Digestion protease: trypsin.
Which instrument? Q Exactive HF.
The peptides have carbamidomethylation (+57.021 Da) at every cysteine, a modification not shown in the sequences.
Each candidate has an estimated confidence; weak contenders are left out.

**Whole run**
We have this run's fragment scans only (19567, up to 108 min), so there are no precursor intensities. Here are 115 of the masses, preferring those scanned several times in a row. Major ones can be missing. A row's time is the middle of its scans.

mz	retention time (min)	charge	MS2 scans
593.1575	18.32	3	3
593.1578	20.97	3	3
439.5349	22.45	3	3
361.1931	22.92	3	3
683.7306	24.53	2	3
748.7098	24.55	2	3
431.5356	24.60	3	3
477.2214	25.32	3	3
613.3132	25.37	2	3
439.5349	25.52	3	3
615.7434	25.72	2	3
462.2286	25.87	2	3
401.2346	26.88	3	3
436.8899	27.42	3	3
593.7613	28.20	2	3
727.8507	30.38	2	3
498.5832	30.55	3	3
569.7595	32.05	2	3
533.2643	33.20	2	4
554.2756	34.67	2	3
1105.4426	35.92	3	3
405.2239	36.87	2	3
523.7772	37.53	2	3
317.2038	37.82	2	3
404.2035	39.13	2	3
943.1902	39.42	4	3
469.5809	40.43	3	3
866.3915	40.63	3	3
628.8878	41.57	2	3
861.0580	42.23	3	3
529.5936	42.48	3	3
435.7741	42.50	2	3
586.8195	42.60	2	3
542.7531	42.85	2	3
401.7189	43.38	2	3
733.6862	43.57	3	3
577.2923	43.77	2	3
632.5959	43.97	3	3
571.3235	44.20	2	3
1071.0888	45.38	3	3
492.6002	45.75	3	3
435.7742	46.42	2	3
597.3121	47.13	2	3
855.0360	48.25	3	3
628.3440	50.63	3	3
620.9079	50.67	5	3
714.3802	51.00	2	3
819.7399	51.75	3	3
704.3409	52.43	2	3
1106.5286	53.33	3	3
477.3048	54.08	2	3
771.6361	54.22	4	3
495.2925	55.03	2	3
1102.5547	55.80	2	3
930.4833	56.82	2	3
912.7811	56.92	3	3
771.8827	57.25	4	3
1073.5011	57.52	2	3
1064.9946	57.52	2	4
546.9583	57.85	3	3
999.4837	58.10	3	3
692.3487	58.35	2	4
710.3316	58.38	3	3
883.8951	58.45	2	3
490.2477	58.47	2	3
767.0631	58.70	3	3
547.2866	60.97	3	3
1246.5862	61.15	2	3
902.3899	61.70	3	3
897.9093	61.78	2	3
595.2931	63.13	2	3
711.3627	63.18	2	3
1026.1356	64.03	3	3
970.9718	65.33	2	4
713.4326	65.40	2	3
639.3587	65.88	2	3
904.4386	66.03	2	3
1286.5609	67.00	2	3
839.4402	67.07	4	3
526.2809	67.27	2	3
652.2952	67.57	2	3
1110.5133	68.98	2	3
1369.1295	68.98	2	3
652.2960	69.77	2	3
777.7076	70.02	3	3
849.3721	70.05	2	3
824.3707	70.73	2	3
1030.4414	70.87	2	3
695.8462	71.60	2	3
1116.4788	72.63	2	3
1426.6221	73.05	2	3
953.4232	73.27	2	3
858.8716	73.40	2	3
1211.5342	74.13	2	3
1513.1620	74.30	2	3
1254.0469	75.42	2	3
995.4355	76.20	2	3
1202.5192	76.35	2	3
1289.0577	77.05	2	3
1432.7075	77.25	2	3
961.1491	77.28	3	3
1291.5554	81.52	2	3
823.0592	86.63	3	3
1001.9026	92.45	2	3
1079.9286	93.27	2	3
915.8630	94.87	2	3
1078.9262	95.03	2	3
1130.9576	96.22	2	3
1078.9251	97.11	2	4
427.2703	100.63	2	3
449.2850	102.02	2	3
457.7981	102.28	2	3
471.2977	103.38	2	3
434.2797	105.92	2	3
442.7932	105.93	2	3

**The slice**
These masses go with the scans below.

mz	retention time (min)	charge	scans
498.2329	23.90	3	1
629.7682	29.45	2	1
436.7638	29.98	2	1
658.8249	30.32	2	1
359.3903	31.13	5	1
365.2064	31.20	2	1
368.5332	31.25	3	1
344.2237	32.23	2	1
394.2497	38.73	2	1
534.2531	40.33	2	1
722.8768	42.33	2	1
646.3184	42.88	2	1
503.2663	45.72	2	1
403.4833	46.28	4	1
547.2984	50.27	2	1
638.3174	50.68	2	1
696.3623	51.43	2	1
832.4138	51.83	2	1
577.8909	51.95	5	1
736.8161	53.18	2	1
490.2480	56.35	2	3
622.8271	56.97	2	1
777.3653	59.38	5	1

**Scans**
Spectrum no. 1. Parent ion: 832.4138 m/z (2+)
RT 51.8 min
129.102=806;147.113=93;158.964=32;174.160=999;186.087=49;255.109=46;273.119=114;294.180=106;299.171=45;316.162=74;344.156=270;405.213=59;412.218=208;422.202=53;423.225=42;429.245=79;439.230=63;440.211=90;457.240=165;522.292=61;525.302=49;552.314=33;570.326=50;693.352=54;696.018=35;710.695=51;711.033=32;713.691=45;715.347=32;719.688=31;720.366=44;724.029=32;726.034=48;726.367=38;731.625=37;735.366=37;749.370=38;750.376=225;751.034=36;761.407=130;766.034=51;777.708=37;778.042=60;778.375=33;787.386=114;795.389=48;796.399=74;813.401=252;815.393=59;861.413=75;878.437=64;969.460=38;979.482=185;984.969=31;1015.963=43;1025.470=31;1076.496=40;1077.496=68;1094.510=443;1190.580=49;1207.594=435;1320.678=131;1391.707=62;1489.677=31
Fragment ions: 147.11: y1, 294.18: y2, 423.23: y3, 522.29: y4, 693.35: y6, 750.38: y7, 878.44: y8, 979.48: y9, 1094.51: y10, 1207.59: y11, 1320.68: y12, 1391.71: y13, 273.12: b3, 344.16: b4, 457.24: b5, 570.33: b6, 129.10: y1-H2O, 405.21: y3-H2O, 861.41: y8-NH3, 1076.50: y10-H2O, 795.39: y15-NH3^2, 255.11: b3-H2O, 439.23: b5-H2O, 440.21: b5-NH3, 552.31: b6-H2O, 316.16: a4, 429.25: a5, 186.09: internal NA, 299.17: internal NAL
Potential peptides: {"GTNALIDTQGGNVEFK": 0.90}

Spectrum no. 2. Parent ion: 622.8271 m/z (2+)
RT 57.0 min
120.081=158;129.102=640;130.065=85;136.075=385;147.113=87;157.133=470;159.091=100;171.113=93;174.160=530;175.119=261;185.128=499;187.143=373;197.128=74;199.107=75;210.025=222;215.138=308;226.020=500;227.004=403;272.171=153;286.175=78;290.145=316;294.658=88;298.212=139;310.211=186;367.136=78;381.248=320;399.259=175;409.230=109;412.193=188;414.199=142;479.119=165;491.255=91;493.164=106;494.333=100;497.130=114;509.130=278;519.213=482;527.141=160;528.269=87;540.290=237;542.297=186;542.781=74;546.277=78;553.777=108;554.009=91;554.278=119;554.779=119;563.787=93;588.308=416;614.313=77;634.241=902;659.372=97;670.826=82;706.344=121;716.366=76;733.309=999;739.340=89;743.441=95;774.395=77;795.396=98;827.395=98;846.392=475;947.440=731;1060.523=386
Fragment ions: 175.12: y1, 290.15: y2, 519.21: y4, 634.24: y5, 733.31: y6, 846.39: y7, 947.44: y8, 1060.52: y9, 185.13: b2, 298.21: b3, 399.26: b4, 381.25: b4-H2O, 494.33: b5-H2O, 157.13: a2, 614.31: parent-NH3^2, 187.14: internal LT-CO, 197.13: internal LT-H2O, 215.14: internal LT
Potential peptides: {"AILTLVN(+0.98)NDDR": 0.95}

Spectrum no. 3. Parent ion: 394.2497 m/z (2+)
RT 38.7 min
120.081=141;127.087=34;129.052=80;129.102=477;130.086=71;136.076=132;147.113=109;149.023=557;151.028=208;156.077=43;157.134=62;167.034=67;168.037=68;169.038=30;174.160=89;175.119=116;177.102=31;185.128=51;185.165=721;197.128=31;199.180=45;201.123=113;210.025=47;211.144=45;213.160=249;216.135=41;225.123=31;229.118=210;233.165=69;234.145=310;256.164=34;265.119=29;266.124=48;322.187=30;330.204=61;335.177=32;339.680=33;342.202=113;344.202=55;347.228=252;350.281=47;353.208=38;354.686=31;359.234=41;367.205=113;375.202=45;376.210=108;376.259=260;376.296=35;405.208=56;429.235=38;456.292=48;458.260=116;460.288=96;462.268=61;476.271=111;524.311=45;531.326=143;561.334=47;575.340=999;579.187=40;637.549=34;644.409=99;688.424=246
Fragment ions: 147.11: y1, 234.15: y2, 347.23: y3, 476.27: y4, 575.34: y5, 688.42: y6, 213.16: b2, 129.10: y1-H2O, 130.09: y1-NH3, 216.14: y2-H2O, 330.20: y3-NH3, 458.26: y4-H2O, 185.17: a2, 201.12: internal LS, 229.12: internal VE, 342.20: internal IVE, 429.24: internal VELS
Potential peptides: {"VIVELSK": 0.50, "VIVEISK": 0.50}

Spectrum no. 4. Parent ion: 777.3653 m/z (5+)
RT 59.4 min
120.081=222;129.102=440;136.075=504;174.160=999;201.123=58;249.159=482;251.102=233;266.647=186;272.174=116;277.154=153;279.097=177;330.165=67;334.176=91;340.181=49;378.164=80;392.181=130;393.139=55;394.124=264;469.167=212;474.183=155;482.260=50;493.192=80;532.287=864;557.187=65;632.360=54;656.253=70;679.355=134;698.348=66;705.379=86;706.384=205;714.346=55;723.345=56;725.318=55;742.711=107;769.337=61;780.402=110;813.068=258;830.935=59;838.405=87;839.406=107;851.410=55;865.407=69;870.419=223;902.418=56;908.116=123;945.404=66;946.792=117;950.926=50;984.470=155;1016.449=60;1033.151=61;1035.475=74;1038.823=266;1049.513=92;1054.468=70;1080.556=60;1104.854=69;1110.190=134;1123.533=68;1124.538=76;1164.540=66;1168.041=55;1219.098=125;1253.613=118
Fragment ions: 272.17: y2, 532.29: y4, 266.65: y4^2, 679.36: y5, 340.18: y5^2, 780.40: y6, 1219.10: y22^2, 813.07: y22^3, 851.41: y23^3, 870.42: y24^3, 908.12: y25^3, 984.47: y27^3, 1038.82: y28^3, 1110.19: y30^3, 1164.54: y31^3, 277.15: b2, 392.18: b3, 769.34: b6, 249.16: a2, 251.10: internal YD-CO, 279.10: internal YD, 378.16: internal YDV, 393.14: internal YND, 394.12: internal DYD, 493.19: internal DYDV, 557.19: internal YDYD, 120.08: Imm-F, 136.08: Imm-Y
Potential peptides: {"IYDYDVYNDLGDPDKGENHARPVLGGNDTFPYPR": 0.90}

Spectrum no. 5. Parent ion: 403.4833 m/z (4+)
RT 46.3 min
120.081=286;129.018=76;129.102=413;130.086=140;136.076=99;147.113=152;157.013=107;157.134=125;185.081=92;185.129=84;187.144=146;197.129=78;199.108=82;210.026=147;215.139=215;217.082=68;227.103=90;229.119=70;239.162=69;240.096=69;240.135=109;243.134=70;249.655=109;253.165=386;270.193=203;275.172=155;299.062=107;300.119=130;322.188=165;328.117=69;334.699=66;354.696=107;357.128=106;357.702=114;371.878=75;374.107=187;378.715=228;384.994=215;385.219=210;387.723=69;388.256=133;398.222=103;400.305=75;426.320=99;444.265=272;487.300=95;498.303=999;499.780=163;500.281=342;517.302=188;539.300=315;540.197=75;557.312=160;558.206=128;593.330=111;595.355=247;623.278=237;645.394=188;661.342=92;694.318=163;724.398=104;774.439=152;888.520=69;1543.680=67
Fragment ions: 147.11: y1, 275.17: y3, 388.26: y4, 517.30: y5, 645.39: y6, 774.44: y7, 387.72: y7^2, 444.27: y8^2, 557.31: y10^2, 371.88: y10^3, 270.19: b2, 498.30: b4, 249.66: b4^2, 595.36: b5, 724.40: b6, 129.10: y1-H2O, 130.09: y1-NH3, 378.72: y7-H2O^2, 499.78: y9-H2O^2, 253.17: b2-NH3, 539.30: b9-NH3^2, 199.11: internal PE-CO, 215.14: internal EL-CO, 227.10: internal PE, 229.12: internal ID, 243.13: internal EL, 385.22: internal RID
Potential peptides: {"LRIDPELEKEIGAK": 0.99}

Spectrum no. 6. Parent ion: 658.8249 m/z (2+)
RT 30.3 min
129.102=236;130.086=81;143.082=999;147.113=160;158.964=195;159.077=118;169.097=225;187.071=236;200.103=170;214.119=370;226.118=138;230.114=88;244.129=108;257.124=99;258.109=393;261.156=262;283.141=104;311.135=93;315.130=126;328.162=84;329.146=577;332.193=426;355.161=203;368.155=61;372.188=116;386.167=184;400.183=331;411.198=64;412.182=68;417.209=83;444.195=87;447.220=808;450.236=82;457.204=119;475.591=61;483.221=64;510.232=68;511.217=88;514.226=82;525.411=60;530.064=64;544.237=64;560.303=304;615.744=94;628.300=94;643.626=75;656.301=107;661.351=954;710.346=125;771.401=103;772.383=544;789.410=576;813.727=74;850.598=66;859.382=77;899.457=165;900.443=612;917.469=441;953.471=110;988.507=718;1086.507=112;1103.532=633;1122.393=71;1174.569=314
Fragment ions: 147.11: y1, 261.16: y2, 332.19: y3, 447.22: y4, 560.30: y5, 661.35: y6, 789.41: y7, 917.47: y8, 988.51: y9, 1103.53: y10, 1174.57: y11, 143.08: b2, 214.12: b3, 329.15: b4, 400.18: b5, 656.30: b7, 129.10: y1-H2O, 130.09: y1-NH3, 244.13: y2-NH3, 771.40: y7-H2O, 772.38: y7-NH3, 899.46: y8-H2O, 900.44: y8-NH3, 450.24: y8-H2O^2, 1086.51: y10-NH3, 311.14: b4-H2O, 510.23: b6-H2O, 511.22: b6-NH3, 372.19: a5, 159.08: internal AD-CO, 187.07: internal AD, 200.10: internal AQ, 230.11: internal QT, 257.12: internal QQ, 258.11: internal AAD, 315.13: internal DAQ, 328.16: internal AQQ, 386.17: internal ADAQ
Potential peptides: {"AAADAQQTIDANK": 0.99}

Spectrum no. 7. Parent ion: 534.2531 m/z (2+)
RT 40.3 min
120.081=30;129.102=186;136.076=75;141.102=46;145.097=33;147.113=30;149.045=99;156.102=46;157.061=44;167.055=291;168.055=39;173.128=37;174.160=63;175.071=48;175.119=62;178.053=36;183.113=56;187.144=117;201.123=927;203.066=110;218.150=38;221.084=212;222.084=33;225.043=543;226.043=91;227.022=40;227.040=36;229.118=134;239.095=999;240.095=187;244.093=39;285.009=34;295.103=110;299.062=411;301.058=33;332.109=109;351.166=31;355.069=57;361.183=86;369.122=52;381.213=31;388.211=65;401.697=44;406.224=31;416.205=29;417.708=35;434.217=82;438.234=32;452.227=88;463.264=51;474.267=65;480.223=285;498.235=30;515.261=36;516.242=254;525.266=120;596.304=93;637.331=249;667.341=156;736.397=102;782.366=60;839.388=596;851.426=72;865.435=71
Fragment ions: 175.12: y1, 361.18: y3, 474.27: y4, 637.33: y5, 736.40: y6, 865.44: y7, 203.07: b2, 332.11: b3, 175.07: a2, 136.08: Imm-Y
Potential peptides: {"SDEVYLGER": 0.90}

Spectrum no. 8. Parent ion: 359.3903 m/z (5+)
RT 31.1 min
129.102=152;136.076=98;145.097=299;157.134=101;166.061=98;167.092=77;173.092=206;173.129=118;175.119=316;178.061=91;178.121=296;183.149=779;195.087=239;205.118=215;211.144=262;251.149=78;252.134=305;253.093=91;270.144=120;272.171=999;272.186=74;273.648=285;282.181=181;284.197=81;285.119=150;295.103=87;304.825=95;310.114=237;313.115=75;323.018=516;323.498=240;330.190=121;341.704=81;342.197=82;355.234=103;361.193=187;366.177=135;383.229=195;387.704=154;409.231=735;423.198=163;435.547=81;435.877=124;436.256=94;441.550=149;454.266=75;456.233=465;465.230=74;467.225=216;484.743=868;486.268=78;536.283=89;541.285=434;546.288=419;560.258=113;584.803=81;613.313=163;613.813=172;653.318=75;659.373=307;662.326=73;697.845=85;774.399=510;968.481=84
Fragment ions: 175.12: y1, 272.17: y2, 409.23: y3, 205.12: y3^2, 546.29: y4, 273.65: y4^2, 659.37: y5, 330.19: y5^2, 774.40: y6, 387.70: y6^2, 456.23: y7^2, 968.48: y8, 484.74: y8^2, 323.50: y8^3, 541.29: y9^2, 361.19: y9^3, 584.80: y10^2, 613.31: y11^2, 173.09: b2, 270.14: b3, 383.23: b4, 454.27: b5, 252.13: b3-H2O, 436.26: b5-H2O, 145.10: a2, 355.23: a4, 167.09: internal GH-CO, 183.15: internal PI-CO, 195.09: internal GH, 211.14: internal PI, 251.15: internal IH, 253.09: internal HD, 282.18: internal PIA, 310.11: internal GHD, 366.18: internal HDI, 423.20: internal LGHD, 613.81: y11^2 iso1
Potential peptides: {"ATPIANGSLGHDIHHPR": 0.99}

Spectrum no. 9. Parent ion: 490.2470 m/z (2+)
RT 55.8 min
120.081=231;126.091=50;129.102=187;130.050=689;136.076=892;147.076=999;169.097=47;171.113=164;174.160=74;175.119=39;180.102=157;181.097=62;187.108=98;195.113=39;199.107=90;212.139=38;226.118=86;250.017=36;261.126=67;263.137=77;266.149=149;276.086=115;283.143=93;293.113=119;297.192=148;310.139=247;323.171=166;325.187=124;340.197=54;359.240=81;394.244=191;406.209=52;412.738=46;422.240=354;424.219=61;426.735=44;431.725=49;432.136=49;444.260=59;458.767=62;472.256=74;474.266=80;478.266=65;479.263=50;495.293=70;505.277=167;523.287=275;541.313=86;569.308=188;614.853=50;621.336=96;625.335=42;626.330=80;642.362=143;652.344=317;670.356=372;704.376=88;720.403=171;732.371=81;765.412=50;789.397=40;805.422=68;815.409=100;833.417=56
Fragment ions: 147.08: y1, 310.14: y2, 199.11: b2, 424.22: b5, 523.29: b6, 670.36: b7, 833.42: b8, 130.05: y1-NH3, 293.11: y2-NH3, 181.10: b2-H2O, 406.21: b5-H2O, 505.28: b6-H2O, 652.34: b7-H2O, 815.41: b8-H2O, 171.11: a2, 495.29: a6, 642.36: a7, 805.42: a8, 169.10: internal PA, 195.11: internal PP, 226.12: internal PAG, 266.15: internal PPA, 323.17: internal PPAG, 325.19: internal PAGV, 422.24: internal PPAGV, 472.26: internal PAGVF, 569.31: internal PPAGVF, 120.08: Imm-F, 136.08: Imm-Y
Potential peptides: {"TPPAGVFYQ": 0.99}

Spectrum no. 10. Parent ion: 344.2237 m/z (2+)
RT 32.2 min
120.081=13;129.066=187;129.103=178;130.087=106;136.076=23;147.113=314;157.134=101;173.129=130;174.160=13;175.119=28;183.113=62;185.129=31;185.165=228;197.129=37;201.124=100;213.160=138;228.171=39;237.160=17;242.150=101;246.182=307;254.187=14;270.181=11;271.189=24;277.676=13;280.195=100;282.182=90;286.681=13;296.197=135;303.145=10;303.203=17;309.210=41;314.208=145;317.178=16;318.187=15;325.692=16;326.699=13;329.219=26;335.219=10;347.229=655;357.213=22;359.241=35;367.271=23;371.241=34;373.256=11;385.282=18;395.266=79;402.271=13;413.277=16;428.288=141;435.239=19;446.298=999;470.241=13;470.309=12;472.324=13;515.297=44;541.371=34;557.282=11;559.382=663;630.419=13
Fragment ions: 147.11: y1, 246.18: y2, 347.23: y3, 446.30: y4, 559.38: y5, 280.20: y5^2, 630.42: y6, 129.07: b2, 242.15: b3, 129.10: y1-H2O, 130.09: y1-NH3, 228.17: y2-H2O, 329.22: y3-H2O, 428.29: y4-H2O, 541.37: y5-H2O, 271.19: y5-H2O^2, 335.22: parent-H2O^2, 157.13: internal AI-CO, 173.13: internal VT-CO, 183.11: internal VT-H2O, 185.13: internal AI, 185.17: internal IV-CO, 201.12: internal VT, 213.16: internal IV, 296.20: internal IVT-H2O, 314.21: internal IVT, 413.28: internal IVTV
Potential peptides: {"GAIVTVK": 0.95}

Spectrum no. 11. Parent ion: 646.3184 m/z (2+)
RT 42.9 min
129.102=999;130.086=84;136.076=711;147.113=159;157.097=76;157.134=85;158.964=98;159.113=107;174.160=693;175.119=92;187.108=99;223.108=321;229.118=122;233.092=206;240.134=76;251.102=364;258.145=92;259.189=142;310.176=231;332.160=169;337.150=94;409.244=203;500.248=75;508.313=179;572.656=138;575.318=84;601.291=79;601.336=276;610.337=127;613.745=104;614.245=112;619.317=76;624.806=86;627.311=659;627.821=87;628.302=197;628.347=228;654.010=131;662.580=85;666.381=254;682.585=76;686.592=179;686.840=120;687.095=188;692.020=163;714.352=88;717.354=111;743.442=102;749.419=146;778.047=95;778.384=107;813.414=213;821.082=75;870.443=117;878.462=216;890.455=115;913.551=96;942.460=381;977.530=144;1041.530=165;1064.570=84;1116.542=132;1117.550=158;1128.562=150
Fragment ions: 147.11: y1, 310.18: y2, 409.24: y3, 508.31: y4, 666.38: y6, 813.41: y7, 942.46: y8, 1041.53: y9, 1128.56: y10, 251.10: b2, 129.10: y1-H2O, 130.09: y1-NH3, 749.42: y7-CH4SO, 878.46: y8-CH4SO, 977.53: y9-CH4SO, 233.09: b2-H2O, 332.16: b3-H2O, 223.11: a2, 240.13: internal SAV-H2O, 258.15: internal SAV, 136.08: Imm-Y
Potential peptides: {"YSVEM(+15.99)SAVVYK": 0.99}

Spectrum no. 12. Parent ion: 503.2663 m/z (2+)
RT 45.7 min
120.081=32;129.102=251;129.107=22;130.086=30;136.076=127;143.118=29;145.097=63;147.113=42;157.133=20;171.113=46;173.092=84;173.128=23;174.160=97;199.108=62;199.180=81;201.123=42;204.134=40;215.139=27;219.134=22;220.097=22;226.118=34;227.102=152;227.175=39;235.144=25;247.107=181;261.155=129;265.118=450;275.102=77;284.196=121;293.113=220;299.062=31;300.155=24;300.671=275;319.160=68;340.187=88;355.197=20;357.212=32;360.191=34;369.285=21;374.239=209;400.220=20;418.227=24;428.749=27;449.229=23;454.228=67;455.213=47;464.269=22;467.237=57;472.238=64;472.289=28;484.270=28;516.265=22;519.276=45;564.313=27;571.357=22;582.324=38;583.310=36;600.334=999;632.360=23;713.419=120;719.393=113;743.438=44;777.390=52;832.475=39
Fragment ions: 147.11: y1, 261.16: y2, 374.24: y3, 600.33: y5, 300.67: y5^2, 713.42: y6, 357.21: y6^2, 293.11: b2, 129.10: y1-H2O, 130.09: y1-NH3, 582.32: y5-H2O, 583.31: y5-NH3, 275.10: b2-H2O, 265.12: a2, 199.11: internal PE-CO, 227.10: internal PE, 340.19: internal IPE, 454.23: internal PELN, 136.08: Imm-Y
Potential peptides: {"EYIPELNK": 0.95}

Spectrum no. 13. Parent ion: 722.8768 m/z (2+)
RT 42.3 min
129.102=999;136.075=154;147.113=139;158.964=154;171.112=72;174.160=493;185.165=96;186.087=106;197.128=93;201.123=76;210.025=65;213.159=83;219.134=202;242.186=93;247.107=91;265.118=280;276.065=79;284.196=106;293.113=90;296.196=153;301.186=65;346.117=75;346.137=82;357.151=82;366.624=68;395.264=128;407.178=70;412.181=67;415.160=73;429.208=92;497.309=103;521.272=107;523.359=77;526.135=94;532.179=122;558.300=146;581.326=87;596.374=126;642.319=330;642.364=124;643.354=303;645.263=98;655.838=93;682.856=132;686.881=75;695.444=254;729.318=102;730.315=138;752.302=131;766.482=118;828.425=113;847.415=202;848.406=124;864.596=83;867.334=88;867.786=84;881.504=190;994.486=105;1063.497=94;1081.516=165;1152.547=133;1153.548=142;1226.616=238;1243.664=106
Fragment ions: 219.13: y2, 301.19: b3, 497.31: b5, 596.37: b6, 695.44: b7, 766.48: b8, 881.50: b9, 521.27: b10^2, 1226.62: b12, 201.12: y2-H2O
Potential peptides: {"TAKPVVVADCGQLS": 0.95}

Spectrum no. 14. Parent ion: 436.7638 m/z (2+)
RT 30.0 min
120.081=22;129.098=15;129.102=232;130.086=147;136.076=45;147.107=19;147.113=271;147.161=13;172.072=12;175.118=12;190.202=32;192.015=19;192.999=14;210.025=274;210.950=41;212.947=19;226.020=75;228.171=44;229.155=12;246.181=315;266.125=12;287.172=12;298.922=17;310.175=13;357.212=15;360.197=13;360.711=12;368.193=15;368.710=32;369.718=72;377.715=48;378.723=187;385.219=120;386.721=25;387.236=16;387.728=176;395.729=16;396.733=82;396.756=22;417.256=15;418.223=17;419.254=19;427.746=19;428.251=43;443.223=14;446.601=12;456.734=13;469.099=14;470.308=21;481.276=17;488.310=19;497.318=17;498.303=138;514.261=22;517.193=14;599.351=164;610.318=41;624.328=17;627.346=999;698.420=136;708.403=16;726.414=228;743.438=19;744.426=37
Fragment ions: 147.11: y1, 246.18: y2, 744.43: y7, 357.21: b3, 428.25: b4, 627.35: b6, 726.41: b7, 129.10: y1-H2O, 130.09: y1-NH3, 228.17: y2-H2O, 229.16: y2-NH3, 481.28: b5-H2O, 610.32: b6-NH3, 708.40: b7-H2O, 599.35: a6, 698.42: a7
Potential peptides: {"KDLAAQVK": 0.80}

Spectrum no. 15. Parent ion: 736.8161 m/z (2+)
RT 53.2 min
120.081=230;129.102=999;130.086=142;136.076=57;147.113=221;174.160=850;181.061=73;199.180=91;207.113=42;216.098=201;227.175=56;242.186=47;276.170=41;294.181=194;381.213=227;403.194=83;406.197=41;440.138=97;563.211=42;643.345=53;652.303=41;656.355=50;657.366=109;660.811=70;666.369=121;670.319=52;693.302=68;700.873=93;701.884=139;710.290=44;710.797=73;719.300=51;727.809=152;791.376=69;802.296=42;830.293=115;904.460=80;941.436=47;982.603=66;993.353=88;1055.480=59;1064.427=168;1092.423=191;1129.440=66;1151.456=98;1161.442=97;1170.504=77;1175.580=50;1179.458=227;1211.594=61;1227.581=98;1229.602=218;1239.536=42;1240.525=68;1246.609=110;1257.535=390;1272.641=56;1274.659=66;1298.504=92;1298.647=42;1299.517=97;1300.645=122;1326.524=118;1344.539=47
Fragment ions: 147.11: y1, 294.18: y2, 381.21: y3, 643.35: y5, 941.44: y7, 1055.48: y8, 1170.50: y9, 1257.54: y10, 693.30: y11^2, 216.10: b2, 830.29: b7, 993.35: b8, 1092.42: b9, 1179.46: b10, 1326.52: b11, 129.10: y1-H2O, 130.09: y1-NH3, 276.17: y2-H2O, 1239.54: y10-H2O, 1161.44: b10-H2O, 802.30: a7, 1064.43: a9, 1151.46: a10, 727.81: parent-H2O^2, 120.08: Imm-F, 136.08: Imm-Y
Potential peptides: {"SQSDNFEYVSFK with a sodium ion in place of a proton (+21.982 Da); the site is not settled": 0.90}

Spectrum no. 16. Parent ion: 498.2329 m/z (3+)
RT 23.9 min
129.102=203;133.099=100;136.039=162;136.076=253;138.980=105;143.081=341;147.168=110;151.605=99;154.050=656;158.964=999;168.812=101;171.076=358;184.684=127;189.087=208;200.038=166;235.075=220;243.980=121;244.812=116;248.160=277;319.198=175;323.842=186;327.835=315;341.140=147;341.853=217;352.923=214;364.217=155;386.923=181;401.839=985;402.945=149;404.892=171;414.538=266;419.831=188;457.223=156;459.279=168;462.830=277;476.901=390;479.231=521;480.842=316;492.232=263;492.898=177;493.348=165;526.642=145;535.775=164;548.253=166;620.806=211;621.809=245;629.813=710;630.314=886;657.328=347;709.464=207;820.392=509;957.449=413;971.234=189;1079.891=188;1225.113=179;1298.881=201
Fragment ions: 248.16: y2, 319.20: y3, 657.33: y6, 820.39: y7, 957.45: y8, 479.23: y8^2, 535.78: y9^2, 629.81: y11^2, 235.08: b2, 129.10: y1-H2O, 620.81: y11-H2O^2, 171.08: b2-CH4SO, 476.90: parent-CH4SO^3, 492.23: parent-H2O^3, 136.08: Imm-Y, 630.31: y11^2 iso1
Potential peptides: {"SM(+15.99)STIHYNSHATK": 0.95}

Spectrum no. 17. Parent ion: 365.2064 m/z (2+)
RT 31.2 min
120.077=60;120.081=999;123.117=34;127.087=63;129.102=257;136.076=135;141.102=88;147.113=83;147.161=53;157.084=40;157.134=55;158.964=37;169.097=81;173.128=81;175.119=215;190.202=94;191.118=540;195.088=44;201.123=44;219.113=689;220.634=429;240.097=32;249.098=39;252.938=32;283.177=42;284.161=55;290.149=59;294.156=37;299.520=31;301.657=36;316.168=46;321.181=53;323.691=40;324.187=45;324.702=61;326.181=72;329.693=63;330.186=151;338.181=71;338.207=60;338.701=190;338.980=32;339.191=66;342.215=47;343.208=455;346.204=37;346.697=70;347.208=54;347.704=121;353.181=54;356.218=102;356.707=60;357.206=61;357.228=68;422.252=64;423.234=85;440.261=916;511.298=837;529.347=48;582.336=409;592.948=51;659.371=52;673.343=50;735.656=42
Fragment ions: 175.12: y1, 343.21: y3, 440.26: y4, 220.63: y4^2, 511.30: y5, 582.34: y6, 219.11: b2, 290.15: b3, 326.18: y3-NH3, 422.25: y4-H2O, 423.23: y4-NH3, 191.12: a2, 141.10: internal AP-CO, 169.10: internal AP, 120.08: Imm-F
Potential peptides: {"FAAPPAR": 0.98}

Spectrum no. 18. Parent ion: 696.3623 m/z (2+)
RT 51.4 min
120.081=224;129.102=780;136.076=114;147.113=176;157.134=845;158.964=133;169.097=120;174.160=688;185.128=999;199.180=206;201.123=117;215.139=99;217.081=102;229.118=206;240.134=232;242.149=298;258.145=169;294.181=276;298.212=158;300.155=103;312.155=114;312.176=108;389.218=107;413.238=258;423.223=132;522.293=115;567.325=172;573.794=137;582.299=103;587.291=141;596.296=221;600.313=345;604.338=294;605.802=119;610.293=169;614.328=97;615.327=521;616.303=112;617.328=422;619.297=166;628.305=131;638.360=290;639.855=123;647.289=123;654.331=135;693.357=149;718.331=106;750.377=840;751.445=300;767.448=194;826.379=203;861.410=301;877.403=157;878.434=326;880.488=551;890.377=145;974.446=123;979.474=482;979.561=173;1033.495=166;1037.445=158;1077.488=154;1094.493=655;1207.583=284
Compared with scan 1, the neutral mass is about 272.10 Da lighter. Shared peaks include scan 1's y2, y3, y4, y6, y7, y8, y9 and y11.
Fragment ions: 147.11: y1, 294.18: y2, 423.22: y3, 522.29: y4, 693.36: y6, 750.38: y7, 878.43: y8, 979.47: y9, 1207.58: y11, 185.13: b2, 298.21: b3, 413.24: b4, 129.10: y1-H2O, 861.41: y8-NH3, 1077.49: y10-NH3, 157.13: a2, 201.12: internal ID-CO, 217.08: internal DT, 229.12: internal ID, 120.08: Imm-F
Potential peptides: {"ALIDTQGGNVEFK": 0.99}

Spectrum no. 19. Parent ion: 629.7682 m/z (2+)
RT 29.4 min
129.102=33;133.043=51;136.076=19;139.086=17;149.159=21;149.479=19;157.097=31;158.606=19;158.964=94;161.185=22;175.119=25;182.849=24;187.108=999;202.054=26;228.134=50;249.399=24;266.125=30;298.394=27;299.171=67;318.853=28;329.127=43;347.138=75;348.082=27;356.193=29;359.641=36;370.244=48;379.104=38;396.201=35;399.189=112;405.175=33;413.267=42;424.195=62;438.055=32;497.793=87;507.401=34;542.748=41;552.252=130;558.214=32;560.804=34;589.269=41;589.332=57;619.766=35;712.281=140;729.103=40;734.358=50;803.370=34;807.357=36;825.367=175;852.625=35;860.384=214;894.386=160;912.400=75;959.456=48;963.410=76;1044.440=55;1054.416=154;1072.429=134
Fragment ions: 187.11: y2, 347.14: y3, 424.20: b4, 552.25: b5, 712.28: b6, 825.37: b7, 912.40: b8, 1072.43: b9, 329.13: y3-H2O, 807.36: b7-H2O, 894.39: b8-H2O, 1054.42: b9-H2O, 396.20: a4, 1044.44: a9, 266.13: internal HQ, 133.04: Imm-C(cam)
Potential peptides: {"ANTHQCLSCPA": 0.99}

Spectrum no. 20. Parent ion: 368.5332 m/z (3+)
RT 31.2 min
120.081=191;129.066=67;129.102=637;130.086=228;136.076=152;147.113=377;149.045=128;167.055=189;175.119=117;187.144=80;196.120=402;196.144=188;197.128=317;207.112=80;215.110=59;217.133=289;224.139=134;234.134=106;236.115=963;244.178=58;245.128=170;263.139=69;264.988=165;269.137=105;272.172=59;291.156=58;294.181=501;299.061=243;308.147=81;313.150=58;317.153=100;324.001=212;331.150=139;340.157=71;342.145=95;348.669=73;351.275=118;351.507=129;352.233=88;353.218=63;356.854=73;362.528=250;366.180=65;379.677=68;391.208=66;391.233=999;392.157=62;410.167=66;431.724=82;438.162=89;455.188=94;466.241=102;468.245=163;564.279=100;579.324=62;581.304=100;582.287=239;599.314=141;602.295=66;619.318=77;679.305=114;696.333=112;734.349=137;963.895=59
Fragment ions: 147.11: y1, 294.18: y2, 391.23: y3, 196.12: y3^2, 619.32: y5, 734.35: y6, 431.72: y7^2, 599.31: b5, 129.10: y1-H2O, 130.09: y1-NH3, 602.30: y5-NH3, 224.14: b2-H2O, 352.23: b3-H2O, 353.22: b3-NH3, 468.25: b4-NH3, 234.13: b4-H2O^2, 581.30: b5-H2O, 582.29: b5-NH3, 291.16: b5-H2O^2, 696.33: b6-NH3, 348.67: b6-NH3^2, 362.53: parent-H2O^3, 217.13: internal PF-CO, 245.13: internal PF, 120.08: Imm-F
Potential peptides: {"QIKN(+0.98)NNPFK": 0.98}

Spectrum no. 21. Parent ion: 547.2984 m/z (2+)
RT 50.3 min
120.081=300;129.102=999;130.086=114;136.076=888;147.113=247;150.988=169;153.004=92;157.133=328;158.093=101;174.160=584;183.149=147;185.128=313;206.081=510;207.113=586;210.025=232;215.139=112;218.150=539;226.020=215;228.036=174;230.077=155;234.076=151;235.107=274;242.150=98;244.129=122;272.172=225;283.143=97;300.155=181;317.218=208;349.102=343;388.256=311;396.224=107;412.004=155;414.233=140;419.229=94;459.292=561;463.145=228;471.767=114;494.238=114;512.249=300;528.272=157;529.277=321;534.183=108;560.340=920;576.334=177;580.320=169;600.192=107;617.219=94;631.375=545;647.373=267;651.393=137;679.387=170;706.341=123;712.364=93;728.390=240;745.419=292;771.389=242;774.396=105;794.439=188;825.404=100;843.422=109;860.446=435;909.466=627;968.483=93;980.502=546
Fragment ions: 147.11: y1, 576.33: y5, 647.37: y6, 794.44: y7, 909.47: y8, 980.50: y9, 185.13: b2, 300.16: b3, 129.10: y1-H2O, 130.09: y1-NH3, 157.13: a2, 120.08: Imm-F
Potential peptides: {"IADFASQLTK": 0.99}

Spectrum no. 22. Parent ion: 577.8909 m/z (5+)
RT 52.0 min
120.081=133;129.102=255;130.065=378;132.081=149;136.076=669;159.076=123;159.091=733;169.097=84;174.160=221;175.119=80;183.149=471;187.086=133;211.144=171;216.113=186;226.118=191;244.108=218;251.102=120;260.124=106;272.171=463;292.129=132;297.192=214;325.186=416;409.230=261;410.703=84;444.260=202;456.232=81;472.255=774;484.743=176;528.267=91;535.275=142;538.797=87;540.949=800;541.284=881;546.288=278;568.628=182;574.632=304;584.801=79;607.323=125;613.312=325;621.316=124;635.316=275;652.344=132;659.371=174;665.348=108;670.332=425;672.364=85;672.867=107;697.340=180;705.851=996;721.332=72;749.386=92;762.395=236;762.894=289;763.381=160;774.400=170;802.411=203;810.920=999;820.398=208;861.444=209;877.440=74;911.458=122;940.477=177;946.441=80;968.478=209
Compared with scan 8, this peptide measures about 1092.50 Da heavier. Shared peaks include that scan's y5, y6, y7^2, y8, y8^2, y9^2, y10^2 and y11^2.
Fragment ions: 175.12: y1, 272.17: y2, 409.23: y3, 546.29: y4, 659.37: y5, 774.40: y6, 911.46: y7, 456.23: y7^2, 968.48: y8, 484.74: y8^2, 541.28: y9^2, 584.80: y10^2, 613.31: y11^2, 670.33: y12^2, 705.85: y13^2, 762.40: y14^2, 810.92: y15^2, 540.95: y15^3, 861.44: y16^2, 574.63: y16^3, 940.48: y18^2, 169.10: b2, 226.12: b3, 325.19: b4, 472.26: b5, 635.32: b6, 763.38: b7, 820.40: b8, 697.34: y13-NH3^2, 802.41: y15-NH3^2, 297.19: a4, 444.26: a5, 607.32: a6, 159.08: internal SA, 183.15: internal PI-CO, 211.14: internal PI, 216.11: internal GW-CO, 244.11: internal GW, 260.12: internal SAT, 292.13: internal YQ, 120.08: Imm-F, 136.08: Imm-Y, 159.09: Imm-W, 762.89: y14^2 iso1
Potential peptides: {"PAGVFYQGWSATPIANGSLGHDIHHPR": 0.99}

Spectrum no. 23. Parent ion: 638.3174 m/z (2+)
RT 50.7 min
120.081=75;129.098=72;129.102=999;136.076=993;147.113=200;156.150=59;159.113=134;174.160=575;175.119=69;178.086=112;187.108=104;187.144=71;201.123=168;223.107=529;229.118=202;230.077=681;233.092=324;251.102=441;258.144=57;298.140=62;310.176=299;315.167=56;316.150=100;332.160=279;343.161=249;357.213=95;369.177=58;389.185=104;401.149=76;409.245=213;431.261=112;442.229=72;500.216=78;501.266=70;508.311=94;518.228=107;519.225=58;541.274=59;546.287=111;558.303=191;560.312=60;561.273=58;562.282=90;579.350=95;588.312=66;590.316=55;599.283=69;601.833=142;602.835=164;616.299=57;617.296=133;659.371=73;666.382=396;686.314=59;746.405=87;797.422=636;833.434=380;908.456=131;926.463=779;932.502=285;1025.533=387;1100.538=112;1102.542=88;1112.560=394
Relative to scan 11, this peptide measures about 16.00 Da lighter. Shared peaks include scan 11's b2, y1, y2, y3, y4 and y6. Moved by the same mass: that scan's y7 to 797.42, y8 to 926.46, y9 to 1025.53, y10 to 1112.56.
Fragment ions: 147.11: y1, 310.18: y2, 409.25: y3, 508.31: y4, 579.35: y5, 666.38: y6, 797.42: y7, 926.46: y8, 1025.53: y9, 1112.56: y10, 251.10: b2, 129.10: y1-H2O, 908.46: y8-H2O, 233.09: b2-H2O, 332.16: b3-H2O, 223.11: a2, 159.11: internal SV-CO, 187.11: internal SV, 201.12: internal VE-CO, 229.12: internal VE, 258.14: internal SAV, 298.14: internal SVE-H2O, 316.15: internal SVE, 357.21: internal SAVV, 389.19: internal MSAV, 136.08: Imm-Y
Potential peptides: {"YSVEMSAVVYK": 0.99}

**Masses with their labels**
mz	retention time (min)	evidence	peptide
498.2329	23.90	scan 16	SM(+15.99)STIHYNSHATK
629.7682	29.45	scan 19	ANTHQCLSCPA
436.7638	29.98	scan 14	KDLAAQVK (uncertain)
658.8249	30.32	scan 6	AAADAQQTIDANK
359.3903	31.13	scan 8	ATPIANGSLGHDIHHPR
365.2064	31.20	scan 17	FAAPPAR
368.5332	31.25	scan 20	QIKN(+0.98)NNPFK
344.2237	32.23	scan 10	GAIVTVK
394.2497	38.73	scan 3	VIVELSK (I or L uncertain)
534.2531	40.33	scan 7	SDEVYLGER
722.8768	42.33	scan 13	TAKPVVVADCGQLS
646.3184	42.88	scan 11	YSVEM(+15.99)SAVVYK
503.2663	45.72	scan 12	EYIPELNK
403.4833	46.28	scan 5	LRIDPELEKEIGAK
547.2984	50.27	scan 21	IADFASQLTK
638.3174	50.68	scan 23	YSVEMSAVVYK
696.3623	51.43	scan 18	ALIDTQGGNVEFK
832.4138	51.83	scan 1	GTNALIDTQGGNVEFK
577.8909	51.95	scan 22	PAGVFYQGWSATPIANGSLGHDIHHPR
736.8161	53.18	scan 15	SQSDNFEYVSFK with a sodium ion in place of a proton (+21.982 Da) (unlocalised)
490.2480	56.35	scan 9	TPPAGVFYQ
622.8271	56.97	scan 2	AILTLVN(+0.98)NDDR
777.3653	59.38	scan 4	IYDYDVYNDLGDPDKGENHARPVLGGNDTFPYPR